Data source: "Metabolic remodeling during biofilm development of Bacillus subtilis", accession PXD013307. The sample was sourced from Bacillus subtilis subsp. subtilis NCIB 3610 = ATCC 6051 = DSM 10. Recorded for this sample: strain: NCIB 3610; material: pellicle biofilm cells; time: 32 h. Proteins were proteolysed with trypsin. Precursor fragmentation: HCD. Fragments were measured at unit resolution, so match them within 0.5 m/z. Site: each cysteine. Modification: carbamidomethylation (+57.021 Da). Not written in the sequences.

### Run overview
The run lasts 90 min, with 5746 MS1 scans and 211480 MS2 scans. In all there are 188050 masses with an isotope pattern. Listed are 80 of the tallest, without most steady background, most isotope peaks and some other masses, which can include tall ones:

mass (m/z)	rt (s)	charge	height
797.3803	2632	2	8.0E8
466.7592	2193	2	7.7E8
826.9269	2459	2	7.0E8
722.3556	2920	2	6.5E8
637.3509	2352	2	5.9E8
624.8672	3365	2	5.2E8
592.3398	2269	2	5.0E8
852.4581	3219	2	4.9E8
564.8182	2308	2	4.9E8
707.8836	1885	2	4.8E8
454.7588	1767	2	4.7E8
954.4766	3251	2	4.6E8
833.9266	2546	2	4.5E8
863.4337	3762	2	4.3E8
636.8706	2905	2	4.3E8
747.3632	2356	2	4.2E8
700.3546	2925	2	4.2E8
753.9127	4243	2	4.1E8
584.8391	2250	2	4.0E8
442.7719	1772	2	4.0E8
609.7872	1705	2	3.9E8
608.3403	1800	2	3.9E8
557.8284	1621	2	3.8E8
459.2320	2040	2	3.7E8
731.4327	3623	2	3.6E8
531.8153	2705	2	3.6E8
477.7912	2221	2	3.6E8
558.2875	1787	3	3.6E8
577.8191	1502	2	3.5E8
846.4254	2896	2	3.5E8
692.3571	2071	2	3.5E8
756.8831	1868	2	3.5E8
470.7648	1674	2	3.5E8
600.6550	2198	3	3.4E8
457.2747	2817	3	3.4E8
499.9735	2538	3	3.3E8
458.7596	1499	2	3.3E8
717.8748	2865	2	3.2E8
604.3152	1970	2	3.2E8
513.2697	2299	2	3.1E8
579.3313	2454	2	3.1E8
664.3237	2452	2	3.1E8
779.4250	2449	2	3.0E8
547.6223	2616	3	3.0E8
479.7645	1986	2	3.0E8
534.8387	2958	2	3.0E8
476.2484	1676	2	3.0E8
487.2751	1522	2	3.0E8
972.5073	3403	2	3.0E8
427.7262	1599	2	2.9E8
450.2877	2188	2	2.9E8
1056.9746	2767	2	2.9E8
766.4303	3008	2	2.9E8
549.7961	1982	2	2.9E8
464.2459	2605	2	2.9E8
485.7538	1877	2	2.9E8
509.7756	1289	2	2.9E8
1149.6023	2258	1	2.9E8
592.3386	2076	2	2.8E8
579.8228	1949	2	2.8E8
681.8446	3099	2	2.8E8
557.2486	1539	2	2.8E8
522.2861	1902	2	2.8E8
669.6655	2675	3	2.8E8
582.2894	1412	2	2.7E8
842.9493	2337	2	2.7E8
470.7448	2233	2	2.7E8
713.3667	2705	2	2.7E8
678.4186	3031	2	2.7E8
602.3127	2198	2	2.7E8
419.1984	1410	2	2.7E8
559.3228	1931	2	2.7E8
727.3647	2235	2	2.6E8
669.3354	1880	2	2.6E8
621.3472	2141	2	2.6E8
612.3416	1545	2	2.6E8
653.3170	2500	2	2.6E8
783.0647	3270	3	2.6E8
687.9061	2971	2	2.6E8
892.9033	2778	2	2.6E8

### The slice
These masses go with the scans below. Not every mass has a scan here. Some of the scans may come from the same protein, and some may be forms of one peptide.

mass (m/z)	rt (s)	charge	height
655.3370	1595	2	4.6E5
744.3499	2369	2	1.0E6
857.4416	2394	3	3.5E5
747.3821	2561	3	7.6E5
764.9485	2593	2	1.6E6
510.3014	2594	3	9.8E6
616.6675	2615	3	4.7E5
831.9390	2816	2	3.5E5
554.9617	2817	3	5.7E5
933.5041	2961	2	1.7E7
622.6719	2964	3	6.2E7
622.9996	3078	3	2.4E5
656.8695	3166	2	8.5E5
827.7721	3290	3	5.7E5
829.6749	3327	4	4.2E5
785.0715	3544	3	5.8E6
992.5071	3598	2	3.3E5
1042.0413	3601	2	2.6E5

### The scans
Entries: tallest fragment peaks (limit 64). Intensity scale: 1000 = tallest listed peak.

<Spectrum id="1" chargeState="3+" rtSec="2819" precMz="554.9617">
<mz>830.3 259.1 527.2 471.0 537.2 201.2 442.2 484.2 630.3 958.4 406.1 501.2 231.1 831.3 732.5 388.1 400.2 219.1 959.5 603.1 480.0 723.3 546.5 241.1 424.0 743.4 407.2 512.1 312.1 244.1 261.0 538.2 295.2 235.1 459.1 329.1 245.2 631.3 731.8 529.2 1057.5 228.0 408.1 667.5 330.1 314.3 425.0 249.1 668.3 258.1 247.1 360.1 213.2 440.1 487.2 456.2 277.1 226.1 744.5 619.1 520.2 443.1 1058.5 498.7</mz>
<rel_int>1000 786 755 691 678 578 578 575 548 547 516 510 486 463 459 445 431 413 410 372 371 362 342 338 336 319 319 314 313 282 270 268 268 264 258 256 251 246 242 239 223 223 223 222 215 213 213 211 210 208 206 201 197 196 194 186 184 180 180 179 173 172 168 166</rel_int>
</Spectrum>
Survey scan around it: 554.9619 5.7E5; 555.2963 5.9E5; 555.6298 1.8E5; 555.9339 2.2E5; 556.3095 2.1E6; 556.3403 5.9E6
Interpreted peaks:
m/z 400.2: y3 +PRK
m/z 501.2: y4 +T
m/z 630.3: y5 +E
m/z 743.4: y6 +L
m/z 830.3: y7 +S
m/z 958.4: y8 +Q
m/z 480.0: y8^2+
m/z 1057.5: y9 +V
m/z 529.2: y9^2+
m/z 603.1: y10^2+ +F
m/z 667.5: y11^2+ +E
m/z 731.8: y12^2+ +E
m/z 459.1: b4
m/z 312.1: b3-H2O
m/z 631.3: y5 13C
m/z 744.5: y6 13C
m/z 831.3: y7 13C
m/z 959.5: y8 13C
m/z 1058.5: y9 13C
First choice: SIEEFVQSLETPRK
Certainty: near certain

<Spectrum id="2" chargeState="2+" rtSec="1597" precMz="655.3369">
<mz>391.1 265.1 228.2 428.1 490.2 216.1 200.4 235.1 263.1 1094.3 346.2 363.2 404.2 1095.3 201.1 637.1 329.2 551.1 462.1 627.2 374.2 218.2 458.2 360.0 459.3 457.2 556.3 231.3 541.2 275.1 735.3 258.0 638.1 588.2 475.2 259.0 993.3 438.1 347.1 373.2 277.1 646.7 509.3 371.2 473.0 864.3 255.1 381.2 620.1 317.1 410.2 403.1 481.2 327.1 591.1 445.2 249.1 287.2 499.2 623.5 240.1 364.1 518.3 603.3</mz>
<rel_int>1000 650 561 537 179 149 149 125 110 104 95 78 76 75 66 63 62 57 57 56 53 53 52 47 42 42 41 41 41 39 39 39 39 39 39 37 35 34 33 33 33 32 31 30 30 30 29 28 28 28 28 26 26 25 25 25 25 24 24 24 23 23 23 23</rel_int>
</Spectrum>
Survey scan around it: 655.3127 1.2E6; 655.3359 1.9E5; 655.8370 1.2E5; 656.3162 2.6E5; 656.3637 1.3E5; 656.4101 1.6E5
Interpreted peaks:
m/z 218.2: y2 +AK
m/z 475.2: y4 +QE
m/z 588.2: y5 +L
m/z 735.3: y6 +F
m/z 864.3: y7 +E
m/z 1094.3: y9 +TE
m/z 216.1: b2 +SK
m/z 317.1: b3 +T
m/z 200.4: y2-H2O
m/z 201.1: y2-NH3
m/z 329.2: y3-H2O
m/z 457.2: y4-H2O
m/z 458.2: y4-NH3
m/z 428.1: b4-H2O
m/z 1095.3: y9 13C
First choice: SKTEEFLQEAK
Certainty: near certain

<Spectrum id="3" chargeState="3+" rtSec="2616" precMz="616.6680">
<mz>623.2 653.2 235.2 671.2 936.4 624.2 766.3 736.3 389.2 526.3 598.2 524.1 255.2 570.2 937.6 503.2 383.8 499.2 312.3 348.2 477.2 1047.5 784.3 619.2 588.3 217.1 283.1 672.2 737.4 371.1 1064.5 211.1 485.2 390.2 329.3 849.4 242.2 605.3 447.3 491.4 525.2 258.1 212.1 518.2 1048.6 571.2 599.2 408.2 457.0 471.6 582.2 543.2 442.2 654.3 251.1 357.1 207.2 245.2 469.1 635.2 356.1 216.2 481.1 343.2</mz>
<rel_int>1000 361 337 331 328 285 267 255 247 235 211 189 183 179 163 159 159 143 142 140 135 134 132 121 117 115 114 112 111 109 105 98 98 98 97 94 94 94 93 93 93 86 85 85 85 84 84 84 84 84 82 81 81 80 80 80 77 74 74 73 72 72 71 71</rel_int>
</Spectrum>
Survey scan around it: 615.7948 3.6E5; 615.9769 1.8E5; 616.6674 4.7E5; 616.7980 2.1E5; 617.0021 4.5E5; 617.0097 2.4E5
Interpreted peaks:
m/z 389.2: y3 +LEK
m/z 526.3: y4 +H
m/z 623.2: y5 +P
m/z 312.3: y5^2+
m/z 736.3: y6 +L
m/z 849.4: y7 +L
m/z 936.4: y8 +S
m/z 469.1: y8^2+
m/z 1064.5: y9 +Q
m/z 588.3: b7
m/z 671.2: b8 +T(-18.01)
m/z 784.3: b9 +I
m/z 258.1: y2-H2O
m/z 371.1: y3-H2O
m/z 605.3: y5-H2O
m/z 1047.5: y9-NH3
m/z 570.2: b7-H2O
m/z 383.8: b9-H2O^2+
m/z 653.2: b8-H2O or b14-H2O^2+
m/z 571.2: b7-H2O 13C
m/z 624.2: y5 13C
m/z 672.2: b8 13C
m/z 737.4: y6 13C
m/z 937.6: y8 13C
m/z 1048.6: y9-NH3 13C
First choice: AGTATDAT(-18.01)IQSLLPHLEK
Certainty: toss-up
Alternative assignments: AGTAT(-18.01)DATIQSLLPHLEK - long shot; AGT(-18.01)ATDATIQSLLPHLEK - long shot; AGTATD(-18.01)ATIQSLLPHLEK - long shot
Positional isomers that this scan does not fully resolve.

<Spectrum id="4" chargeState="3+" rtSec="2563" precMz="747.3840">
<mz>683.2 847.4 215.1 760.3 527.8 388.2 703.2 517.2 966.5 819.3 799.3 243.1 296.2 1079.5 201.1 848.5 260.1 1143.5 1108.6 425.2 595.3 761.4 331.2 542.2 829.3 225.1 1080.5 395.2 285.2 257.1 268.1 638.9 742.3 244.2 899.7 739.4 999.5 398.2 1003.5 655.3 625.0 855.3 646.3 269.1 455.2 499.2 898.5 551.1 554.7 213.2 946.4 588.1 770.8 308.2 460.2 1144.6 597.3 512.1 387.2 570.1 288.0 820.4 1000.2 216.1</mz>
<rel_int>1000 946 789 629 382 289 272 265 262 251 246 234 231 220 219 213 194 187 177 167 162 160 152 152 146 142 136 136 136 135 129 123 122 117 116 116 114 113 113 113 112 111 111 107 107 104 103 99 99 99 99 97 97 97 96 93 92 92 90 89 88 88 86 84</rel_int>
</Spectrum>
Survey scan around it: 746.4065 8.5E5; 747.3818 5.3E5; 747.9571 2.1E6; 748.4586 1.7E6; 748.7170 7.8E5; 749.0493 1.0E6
Interpreted peaks:
m/z 260.1: y2 +LK
m/z 331.2: y3 +A
m/z 388.2: y4 +G
m/z 517.2: y5 +E
m/z 646.3: y6 +E
m/z 703.2: y7 +G
m/z 760.3: y8 +G
m/z 847.4: y9 +S
m/z 1003.5: y11 +GV
m/z 1143.5: y13 +GT(-18.01)
m/z 899.7: y19^2+
m/z 999.5: y21^2+ +AE
m/z 243.1: b2 +EL
m/z 225.1: b2-H2O
m/z 966.5: b9-H2O
m/z 1079.5: b10-H2O
m/z 638.9: b13-H2O^2+
m/z 215.1: a2
m/z 946.4: y10 or b20-H2O^2+
m/z 761.4: y8 13C
m/z 848.5: y9 13C
m/z 1080.5: b10-H2O 13C
m/z 1144.6: y13 13C
First choice: ELAESGIHFIGT(-18.01)GVSGGEEGALK
Certainty: toss-up
Alternative assignments: ELAES(-18.01)GIHFIGTGVSGGEEGALK - long shot; ELAE(-18.01)SGIHFIGTGVSGGEEGALK - long shot
Positional isomers that this scan does not fully resolve.

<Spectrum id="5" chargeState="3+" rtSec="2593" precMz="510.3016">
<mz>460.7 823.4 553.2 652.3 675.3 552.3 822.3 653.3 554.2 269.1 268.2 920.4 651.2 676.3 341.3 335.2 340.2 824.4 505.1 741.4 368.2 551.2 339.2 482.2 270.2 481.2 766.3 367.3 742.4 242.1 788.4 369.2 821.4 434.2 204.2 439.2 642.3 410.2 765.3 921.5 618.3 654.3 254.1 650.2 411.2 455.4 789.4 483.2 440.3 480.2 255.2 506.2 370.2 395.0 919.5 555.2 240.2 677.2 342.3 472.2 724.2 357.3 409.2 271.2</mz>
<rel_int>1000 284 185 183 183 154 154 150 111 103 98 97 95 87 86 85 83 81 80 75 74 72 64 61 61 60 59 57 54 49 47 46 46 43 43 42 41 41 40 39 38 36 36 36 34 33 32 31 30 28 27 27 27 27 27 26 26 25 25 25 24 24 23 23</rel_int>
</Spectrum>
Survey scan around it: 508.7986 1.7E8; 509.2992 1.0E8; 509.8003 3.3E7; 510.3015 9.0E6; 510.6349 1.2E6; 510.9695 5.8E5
Interpreted peaks:
m/z 204.2: y2 +GK
m/z 335.2: y3 +M
m/z 434.2: y4 +V
m/z 505.1: y5 +A
m/z 618.3: y6 +L
m/z 675.3: y7 +G
m/z 788.4: y8 +I
m/z 472.2: b4
m/z 642.3: b6 +IG
m/z 741.4: b7 +V
m/z 506.2: y5 13C
m/z 676.3: y7 13C
First choice: SKQQIGVIGLAVMGK
Certainty: very likely

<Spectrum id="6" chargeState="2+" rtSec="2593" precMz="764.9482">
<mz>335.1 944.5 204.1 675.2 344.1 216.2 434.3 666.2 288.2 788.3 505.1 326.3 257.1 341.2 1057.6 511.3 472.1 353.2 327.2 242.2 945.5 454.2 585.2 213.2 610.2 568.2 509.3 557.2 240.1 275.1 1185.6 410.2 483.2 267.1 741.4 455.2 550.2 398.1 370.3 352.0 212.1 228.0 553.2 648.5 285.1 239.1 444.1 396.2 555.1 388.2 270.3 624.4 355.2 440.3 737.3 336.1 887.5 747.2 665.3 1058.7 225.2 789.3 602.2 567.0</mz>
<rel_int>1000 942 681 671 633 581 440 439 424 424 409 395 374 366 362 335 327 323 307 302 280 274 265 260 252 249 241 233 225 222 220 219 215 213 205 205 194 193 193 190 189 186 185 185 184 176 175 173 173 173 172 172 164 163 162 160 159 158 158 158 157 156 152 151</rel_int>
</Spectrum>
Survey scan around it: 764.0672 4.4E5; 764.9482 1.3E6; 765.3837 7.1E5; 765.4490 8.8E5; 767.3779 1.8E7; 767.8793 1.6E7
The same neutral mass as scan 5, in a different charge state and at about the same time. Shared peaks include that scan's b4, b7, y2, y3, y4, y5, y7 and y8.
Interpreted peaks:
m/z 204.1: y2 +GK
m/z 335.1: y3 +M
m/z 434.3: y4 +V
m/z 505.1: y5 +A
m/z 675.2: y7 +GL
m/z 788.3: y8 +I
m/z 887.5: y9 +V
m/z 944.5: y10 +G
m/z 1057.6: y11 +I
m/z 1185.6: y12 +Q
m/z 216.2: b2 +SK
m/z 344.1: b3 +Q
m/z 472.1: b4 +Q
m/z 585.2: b5 +I
m/z 741.4: b7 +GV
m/z 454.2: b4-H2O
m/z 568.2: b5-NH3
m/z 789.3: y8 13C
m/z 945.5: y10 13C
m/z 1058.7: y11 13C
First choice: SKQQIGVIGLAVMGK
Certainty: near certain

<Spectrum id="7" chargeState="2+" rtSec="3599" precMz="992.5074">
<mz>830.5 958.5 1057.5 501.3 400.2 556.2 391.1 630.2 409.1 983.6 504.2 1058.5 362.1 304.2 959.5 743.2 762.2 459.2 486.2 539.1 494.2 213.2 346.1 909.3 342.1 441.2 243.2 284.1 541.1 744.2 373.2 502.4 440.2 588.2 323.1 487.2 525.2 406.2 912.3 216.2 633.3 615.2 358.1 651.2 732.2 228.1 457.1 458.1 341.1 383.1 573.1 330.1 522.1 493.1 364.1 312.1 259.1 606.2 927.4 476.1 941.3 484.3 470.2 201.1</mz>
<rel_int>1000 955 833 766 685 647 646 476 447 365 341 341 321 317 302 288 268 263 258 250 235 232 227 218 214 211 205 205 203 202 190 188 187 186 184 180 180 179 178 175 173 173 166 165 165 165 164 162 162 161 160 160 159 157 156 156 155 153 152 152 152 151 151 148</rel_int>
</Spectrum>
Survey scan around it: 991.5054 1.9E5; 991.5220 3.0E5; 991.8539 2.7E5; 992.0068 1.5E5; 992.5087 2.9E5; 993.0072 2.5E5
Against scan 1, this peptide measures about 321.14 Da heavier. Recurring here: scan 1's y3, y4, y5, y7, y8 and y9.
Interpreted peaks:
m/z 400.2: y3 +PRK
m/z 501.3: y4 +T
m/z 630.2: y5 +E
m/z 830.5: y7 +SL
m/z 958.5: y8 +Q
m/z 1057.5: y9 +V
m/z 409.1: b4
m/z 522.1: b5 +I
m/z 651.2: b6 +E
m/z 927.4: b8 +EF
m/z 391.1: b4-H2O
m/z 504.2: b5-H2O
m/z 633.3: b6-H2O
m/z 762.2: b7-H2O
m/z 909.3: b8-H2O
m/z 494.2: a5
m/z 983.6: precursor-H2O^2+
m/z 502.4: y4 13C
m/z 959.5: y8 13C
m/z 1058.5: y9 13C
First choice: GTYSIEEFVQSLETPRK
Certainty: near certain

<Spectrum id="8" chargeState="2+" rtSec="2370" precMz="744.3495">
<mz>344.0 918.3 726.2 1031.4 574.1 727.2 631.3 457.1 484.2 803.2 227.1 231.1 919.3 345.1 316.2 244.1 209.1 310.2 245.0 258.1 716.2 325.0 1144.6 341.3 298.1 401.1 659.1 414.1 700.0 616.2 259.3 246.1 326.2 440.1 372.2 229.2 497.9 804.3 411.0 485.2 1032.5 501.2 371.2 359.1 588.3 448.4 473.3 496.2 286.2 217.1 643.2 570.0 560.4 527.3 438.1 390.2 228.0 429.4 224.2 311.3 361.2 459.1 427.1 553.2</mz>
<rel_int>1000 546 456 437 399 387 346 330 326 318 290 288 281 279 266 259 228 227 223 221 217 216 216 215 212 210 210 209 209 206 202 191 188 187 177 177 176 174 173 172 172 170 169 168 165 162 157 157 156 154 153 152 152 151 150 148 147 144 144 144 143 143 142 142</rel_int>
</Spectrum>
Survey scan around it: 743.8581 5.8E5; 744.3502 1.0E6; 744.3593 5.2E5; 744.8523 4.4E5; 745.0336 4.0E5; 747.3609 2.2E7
Interpreted peaks:
m/z 310.2: y2 +YK
m/z 473.3: y3 +Y
m/z 574.1: y4 +T
m/z 803.2: y7 +GGN(+0.98)
m/z 918.3: y8 +D
m/z 1031.4: y9 +I
m/z 1144.6: y10 +L
m/z 231.1: b2 +DD
m/z 344.0: b3 +I
m/z 457.1: b4 +L
m/z 316.2: a3
m/z 804.3: y7 13C
m/z 919.3: y8 13C
m/z 1032.5: y9 13C
First choice: DDILIDGGN(+0.98)TYYK
Certainty: very likely

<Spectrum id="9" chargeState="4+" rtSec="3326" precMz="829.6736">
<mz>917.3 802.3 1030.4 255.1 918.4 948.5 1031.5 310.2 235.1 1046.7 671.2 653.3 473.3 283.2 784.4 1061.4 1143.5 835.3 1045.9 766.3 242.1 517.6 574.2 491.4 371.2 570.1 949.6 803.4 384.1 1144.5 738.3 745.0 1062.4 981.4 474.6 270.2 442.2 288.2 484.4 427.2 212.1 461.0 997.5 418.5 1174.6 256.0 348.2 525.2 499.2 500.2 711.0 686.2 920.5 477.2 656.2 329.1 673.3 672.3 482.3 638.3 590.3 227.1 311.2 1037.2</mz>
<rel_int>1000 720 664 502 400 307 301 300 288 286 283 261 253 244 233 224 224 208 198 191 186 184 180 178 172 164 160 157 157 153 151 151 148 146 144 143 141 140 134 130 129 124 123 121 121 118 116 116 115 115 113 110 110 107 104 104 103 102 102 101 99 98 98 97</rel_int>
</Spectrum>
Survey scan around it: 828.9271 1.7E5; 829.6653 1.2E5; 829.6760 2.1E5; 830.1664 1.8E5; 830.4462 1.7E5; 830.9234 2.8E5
Interpreted peaks:
m/z 310.2: y2 +YK
m/z 473.3: y3 +Y
m/z 574.2: y4 +T
m/z 802.3: y7 +GGN
m/z 917.3: y8 +D
m/z 1030.4: y9 +I
m/z 1143.5: y10 +L
m/z 997.5: y17^2+
m/z 384.1: b5
m/z 499.2: b6 +D
m/z 570.1: b7 +A
m/z 784.4: b9 +TI
m/z 948.5: b28^3+
m/z 212.1: b3-H2O
m/z 653.3: b8-H2O
m/z 766.3: b9-H2O
m/z 803.4: y7 13C
m/z 918.4: y8 13C
m/z 1031.5: y9 13C
m/z 1144.5: y10 13C
First choice: AGTAT(-18.01)DATIQSLLPHLEKDDILIDGGNTYYK
Certainty: long shot
Alternative assignments: AGT(-18.01)ATDATIQSLLPHLEKDDILIDGGNTYYK - long shot; AGTATDAT(-18.01)IQSLLPHLEKDDILIDGGNTYYK - long shot; AGTATD(-18.01)ATIQSLLPHLEKDDILIDGGNTYYK - long shot
Positional isomers that this scan does not fully resolve.

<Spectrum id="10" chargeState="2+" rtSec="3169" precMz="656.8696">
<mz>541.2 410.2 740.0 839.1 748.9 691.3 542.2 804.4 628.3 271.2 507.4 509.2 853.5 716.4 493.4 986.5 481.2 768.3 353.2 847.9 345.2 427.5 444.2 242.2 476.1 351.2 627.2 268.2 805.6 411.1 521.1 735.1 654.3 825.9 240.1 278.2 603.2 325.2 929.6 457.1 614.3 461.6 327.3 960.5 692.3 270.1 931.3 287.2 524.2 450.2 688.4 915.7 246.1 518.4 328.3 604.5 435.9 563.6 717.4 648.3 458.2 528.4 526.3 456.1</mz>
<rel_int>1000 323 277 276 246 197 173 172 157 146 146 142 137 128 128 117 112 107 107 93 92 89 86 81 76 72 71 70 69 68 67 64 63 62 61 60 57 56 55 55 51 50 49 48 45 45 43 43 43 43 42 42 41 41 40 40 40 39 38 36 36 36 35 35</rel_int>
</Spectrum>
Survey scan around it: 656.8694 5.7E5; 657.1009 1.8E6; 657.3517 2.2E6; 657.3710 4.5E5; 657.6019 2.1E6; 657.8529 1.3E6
Interpreted peaks:
m/z 351.2: y3 +M(+15.99)GK
m/z 450.2: y4 +V
m/z 521.1: y5 +A
m/z 691.3: y7 +GL
m/z 804.4: y8 +I
m/z 960.5: y10 +GV
m/z 240.1: b2 +(-17.03)-QQ
m/z 353.2: b3 +I
m/z 410.2: b4 +G
m/z 509.2: b5 +V
m/z 325.2: a3
m/z 481.2: a5
m/z 411.1: b4 13C
m/z 692.3: y7 13C
First choice: (-17.03)-QQIGVIGLAVM(+15.99)GK
Certainty: near certain

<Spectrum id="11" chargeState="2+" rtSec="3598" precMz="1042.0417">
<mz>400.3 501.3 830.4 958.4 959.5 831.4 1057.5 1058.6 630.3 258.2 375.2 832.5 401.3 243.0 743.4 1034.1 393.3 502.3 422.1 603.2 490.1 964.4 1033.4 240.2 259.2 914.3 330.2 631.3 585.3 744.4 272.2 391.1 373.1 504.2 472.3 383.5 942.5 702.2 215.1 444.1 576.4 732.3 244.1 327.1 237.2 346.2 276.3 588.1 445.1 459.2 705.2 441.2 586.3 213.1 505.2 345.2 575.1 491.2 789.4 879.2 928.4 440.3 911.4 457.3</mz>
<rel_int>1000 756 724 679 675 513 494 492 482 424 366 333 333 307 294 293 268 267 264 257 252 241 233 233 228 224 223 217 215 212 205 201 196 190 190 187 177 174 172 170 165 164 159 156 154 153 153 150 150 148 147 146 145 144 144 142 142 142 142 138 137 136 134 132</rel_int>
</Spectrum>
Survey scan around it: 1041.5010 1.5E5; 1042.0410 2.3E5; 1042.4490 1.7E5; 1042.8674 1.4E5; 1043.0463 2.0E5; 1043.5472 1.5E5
Against scan 7, the neutral mass is about 99.07 Da heavier. Recurring here: scan 7's y3, y4, y5, y7, y8 and y9.
Interpreted peaks:
m/z 400.3: y3 +PRK
m/z 501.3: y4 +T
m/z 630.3: y5 +E
m/z 743.4: y6 +L
m/z 830.4: y7 +S
m/z 958.4: y8 +Q
m/z 1057.5: y9 +V
m/z 258.2: b3 +VGT
m/z 490.1: b5-H2O
m/z 401.3: y3 13C
m/z 502.3: y4 13C
m/z 631.3: y5 13C
First choice: VGTYSIEEFVQSLETPRK
Certainty: near certain

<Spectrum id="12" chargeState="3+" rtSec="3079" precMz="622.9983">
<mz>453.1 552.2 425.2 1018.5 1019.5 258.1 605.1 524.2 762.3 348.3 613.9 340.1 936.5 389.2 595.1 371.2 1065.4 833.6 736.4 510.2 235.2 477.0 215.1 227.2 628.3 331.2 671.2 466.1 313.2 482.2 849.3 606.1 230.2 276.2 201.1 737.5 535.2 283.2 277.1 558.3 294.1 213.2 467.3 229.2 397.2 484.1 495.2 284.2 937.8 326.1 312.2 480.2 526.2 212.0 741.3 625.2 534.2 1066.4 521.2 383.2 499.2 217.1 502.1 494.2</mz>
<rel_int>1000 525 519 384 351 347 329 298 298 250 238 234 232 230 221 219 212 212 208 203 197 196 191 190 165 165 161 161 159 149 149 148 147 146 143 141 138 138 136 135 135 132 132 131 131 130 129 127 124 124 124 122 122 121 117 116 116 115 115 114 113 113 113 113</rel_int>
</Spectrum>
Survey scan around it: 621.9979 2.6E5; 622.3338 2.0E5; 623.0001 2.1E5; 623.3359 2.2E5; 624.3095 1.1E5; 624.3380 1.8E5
Interpreted peaks:
m/z 276.2: y2 +EK
m/z 389.2: y3 +L
m/z 526.2: y4 +H
m/z 312.2: y5^2+ +P
m/z 736.4: y6 +L
m/z 425.2: y7^2+ +L
m/z 936.5: y8 +S
m/z 1018.5: b11
m/z 510.2: b11^2+
m/z 258.1: y2-H2O
m/z 371.2: y3-H2O
m/z 212.0: b3-H2O
m/z 613.9: b13-H2O^2+
m/z 671.2: b8-H2O or b14^2+
First choice: AGTATDATIQ(+0.98)SLLPHLEK
Certainty: very likely

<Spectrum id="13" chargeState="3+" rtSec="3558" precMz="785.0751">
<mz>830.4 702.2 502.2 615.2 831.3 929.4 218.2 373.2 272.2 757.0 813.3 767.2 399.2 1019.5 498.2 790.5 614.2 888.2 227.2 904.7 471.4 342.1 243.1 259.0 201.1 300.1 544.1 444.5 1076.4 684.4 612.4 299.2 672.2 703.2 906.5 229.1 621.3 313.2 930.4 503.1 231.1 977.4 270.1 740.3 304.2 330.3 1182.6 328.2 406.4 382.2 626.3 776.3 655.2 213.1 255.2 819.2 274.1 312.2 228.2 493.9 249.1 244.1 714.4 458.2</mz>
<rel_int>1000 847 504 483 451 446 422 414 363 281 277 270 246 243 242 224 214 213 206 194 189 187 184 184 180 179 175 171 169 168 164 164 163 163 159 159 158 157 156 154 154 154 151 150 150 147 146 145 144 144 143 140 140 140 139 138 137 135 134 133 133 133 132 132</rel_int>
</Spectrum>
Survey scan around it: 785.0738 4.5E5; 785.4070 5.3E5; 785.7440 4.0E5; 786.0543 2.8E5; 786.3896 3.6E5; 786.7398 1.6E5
Interpreted peaks:
m/z 272.2: y2 +PR
m/z 373.2: y3 +T
m/z 502.2: y4 +E
m/z 615.2: y5 +L
m/z 702.2: y6 +S
m/z 830.4: y7 +Q
m/z 929.4: y8 +V
m/z 1076.4: y9 +F
m/z 300.1: b3 +GKN
m/z 399.2: b4 +V
m/z 498.2: b5 +V
m/z 906.5: b9
m/z 1019.5: b10 +I
m/z 813.3: y7-NH3
m/z 382.2: b4-NH3
m/z 503.1: y4 13C
m/z 703.2: y6 13C
m/z 831.3: y7 13C
m/z 930.4: y8 13C
First choice: GKNVVGTYSIEEFVQSLETPR
Certainty: near certain

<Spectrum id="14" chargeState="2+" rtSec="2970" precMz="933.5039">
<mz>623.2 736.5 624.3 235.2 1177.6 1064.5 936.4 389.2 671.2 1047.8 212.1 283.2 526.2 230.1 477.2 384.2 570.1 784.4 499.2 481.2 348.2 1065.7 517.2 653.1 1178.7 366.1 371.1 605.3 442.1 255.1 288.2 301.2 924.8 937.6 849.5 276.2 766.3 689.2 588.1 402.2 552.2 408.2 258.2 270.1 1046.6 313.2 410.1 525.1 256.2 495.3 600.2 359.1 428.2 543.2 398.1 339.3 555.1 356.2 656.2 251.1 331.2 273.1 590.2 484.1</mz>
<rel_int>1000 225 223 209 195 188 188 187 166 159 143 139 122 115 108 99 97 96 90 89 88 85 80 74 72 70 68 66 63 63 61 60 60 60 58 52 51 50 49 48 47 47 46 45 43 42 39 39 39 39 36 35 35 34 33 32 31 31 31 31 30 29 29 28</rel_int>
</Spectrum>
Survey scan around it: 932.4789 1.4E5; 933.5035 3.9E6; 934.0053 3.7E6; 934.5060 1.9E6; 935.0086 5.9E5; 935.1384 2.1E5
Relative to scan 12, this peptide measures about 0.98 Da lighter. The peaks in common include that scan's y2, y3, y4, y6 and y8.
Interpreted peaks:
m/z 276.2: y2 +EK
m/z 389.2: y3 +L
m/z 526.2: y4 +H
m/z 623.2: y5 +P
m/z 736.5: y6 +L
m/z 849.5: y7 +L
m/z 936.4: y8 +S
m/z 1064.5: y9 +Q
m/z 1177.6: y10 +I
m/z 230.1: b3 +AGT
m/z 301.2: b4 +A
m/z 402.2: b5 +T
m/z 517.2: b6 +D
m/z 588.1: b7 +A
m/z 689.2: b8 +T
m/z 258.2: y2-H2O
m/z 371.1: y3-H2O
m/z 605.3: y5-H2O
m/z 1046.6: y9-H2O
m/z 212.1: b3-H2O
m/z 283.2: b4-H2O
m/z 384.2: b5-H2O
m/z 499.2: b6-H2O
m/z 570.1: b7-H2O
m/z 671.2: b8-H2O
m/z 784.4: b9-H2O
m/z 273.1: a4
m/z 624.3: y5 13C
m/z 937.6: y8 13C
m/z 1065.7: y9 13C
m/z 1178.7: y10 13C
First choice: AGTATDATIQSLLPHLEK
Certainty: near certain

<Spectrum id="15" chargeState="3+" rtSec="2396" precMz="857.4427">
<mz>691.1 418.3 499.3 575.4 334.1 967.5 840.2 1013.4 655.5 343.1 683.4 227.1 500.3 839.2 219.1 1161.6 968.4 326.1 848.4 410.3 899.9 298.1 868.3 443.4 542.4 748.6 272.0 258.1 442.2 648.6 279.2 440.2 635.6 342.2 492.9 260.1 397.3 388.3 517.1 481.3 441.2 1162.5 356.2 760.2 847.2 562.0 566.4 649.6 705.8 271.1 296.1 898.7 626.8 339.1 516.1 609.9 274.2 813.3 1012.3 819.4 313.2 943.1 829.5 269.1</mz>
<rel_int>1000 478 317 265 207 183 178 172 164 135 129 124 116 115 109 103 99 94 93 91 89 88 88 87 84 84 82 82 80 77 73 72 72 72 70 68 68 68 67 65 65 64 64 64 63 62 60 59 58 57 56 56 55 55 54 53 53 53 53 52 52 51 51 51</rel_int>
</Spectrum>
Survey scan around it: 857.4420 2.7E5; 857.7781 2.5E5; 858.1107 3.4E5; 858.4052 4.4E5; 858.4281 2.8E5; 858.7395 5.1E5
Interpreted peaks:
m/z 260.1: y2 +LK
m/z 388.3: y4 +GA
m/z 760.2: y8
m/z 1161.6: y13
m/z 313.2: b2 +NK(+70.04)
m/z 442.2: b3 +E
m/z 542.4: b15^3+
m/z 499.3: y5-H2O
m/z 829.5: y9-H2O
m/z 296.1: b2-NH3
m/z 575.4: b10^2+ or b16^3+
m/z 500.3: y5-H2O 13C
m/z 1162.5: y13 13C
First choice: NK(+70.04)ELAESGIHFIGTGVSGGEEGALK
Certainty: likely

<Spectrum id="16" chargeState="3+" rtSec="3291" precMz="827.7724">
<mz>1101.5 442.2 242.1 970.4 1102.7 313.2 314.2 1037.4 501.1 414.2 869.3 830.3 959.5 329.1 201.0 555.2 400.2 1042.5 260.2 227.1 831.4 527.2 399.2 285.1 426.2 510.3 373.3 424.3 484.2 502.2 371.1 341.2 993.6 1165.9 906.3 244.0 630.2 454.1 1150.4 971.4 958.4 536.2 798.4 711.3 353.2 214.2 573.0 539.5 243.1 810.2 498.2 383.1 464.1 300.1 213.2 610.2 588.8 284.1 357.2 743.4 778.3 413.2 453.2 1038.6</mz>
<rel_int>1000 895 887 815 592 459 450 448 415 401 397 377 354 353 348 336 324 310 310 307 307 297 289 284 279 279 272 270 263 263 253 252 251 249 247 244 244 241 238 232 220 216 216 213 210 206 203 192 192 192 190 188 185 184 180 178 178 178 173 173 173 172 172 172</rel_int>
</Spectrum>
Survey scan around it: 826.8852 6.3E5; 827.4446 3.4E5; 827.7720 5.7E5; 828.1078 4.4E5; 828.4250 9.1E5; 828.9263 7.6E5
Against scan 13, this peptide measures about 128.09 Da heavier. The peaks in common include that scan's b3, b4, b5 and b9. Moved by the same mass: that scan's y2 to 400.2 (y3 here), y3 to 501.1 (y4 here), y4 to 630.2 (y5 here), y5 to 743.4 (y6 here), y6 to 830.3 (y7 here).
Interpreted peaks:
m/z 400.2: y3 +PRK
m/z 501.1: y4 +T
m/z 630.2: y5 +E
m/z 743.4: y6 +L
m/z 830.3: y7 +S
m/z 958.4: y8 +Q
m/z 1042.5: y18^2+
m/z 300.1: b3 +GKN
m/z 399.2: b4 +V
m/z 498.2: b5 +V
m/z 555.2: b6 +G
m/z 906.3: b9 +TYS
m/z 510.3: b10^2+ +I
m/z 285.1: y2-H2O
m/z 383.1: y3-NH3
m/z 484.2: y4-NH3
m/z 371.1: a4
First choice: GKNVVGTYSIEEFVQSLETPRK
Certainty: near certain

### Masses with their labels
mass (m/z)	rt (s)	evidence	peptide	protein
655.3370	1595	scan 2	SKTEEFLQEAK	gndA
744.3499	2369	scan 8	DDILIDGGN(+0.98)TYYK	gndA
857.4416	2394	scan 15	NK(+70.04)ELAESGIHFIGTGVSGGEEGALK (uncertain)	gndA, if the peptide is right
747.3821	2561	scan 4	ELAESGIHFIGT(-18.01)GVSGGEEGALK (site uncertain)	gndA
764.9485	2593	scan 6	SKQQIGVIGLAVMGK	gndA
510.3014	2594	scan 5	SKQQIGVIGLAVMGK	gndA
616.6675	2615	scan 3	AGTATDAT(-18.01)IQSLLPHLEK (site uncertain)	gndA
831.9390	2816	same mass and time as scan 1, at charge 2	SIEEFVQSLETPRK	gndA
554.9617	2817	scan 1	SIEEFVQSLETPRK	gndA
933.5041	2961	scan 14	AGTATDATIQSLLPHLEK	gndA
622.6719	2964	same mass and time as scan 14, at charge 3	AGTATDATIQSLLPHLEK	gndA
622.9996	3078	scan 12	AGTATDATIQ(+0.98)SLLPHLEK	gndA
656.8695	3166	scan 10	(-17.03)-QQIGVIGLAVM(+15.99)GK	gndA
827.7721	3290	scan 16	GKNVVGTYSIEEFVQSLETPRK	gndA
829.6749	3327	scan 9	AGTAT(-18.01)DATIQSLLPHLEKDDILIDGGNTYYK (site uncertain)	gndA
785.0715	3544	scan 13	GKNVVGTYSIEEFVQSLETPR	gndA
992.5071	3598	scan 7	GTYSIEEFVQSLETPRK	gndA
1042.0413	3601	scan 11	VGTYSIEEFVQSLETPRK	gndA

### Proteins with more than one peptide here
- Scans 1, 2, 3, 4, 5, 6, 7, 8, 9, 10, 11, 12, 13, 14 and 16: 12 peptides of 6-phosphogluconate dehydrogenase, NADP(+)-dependent, decarboxylating (gndA, P80859). These scans cover residues 2-16, 37-69, 76-106 and 114-136 of its 469 residues. Scan 15 may belong here too.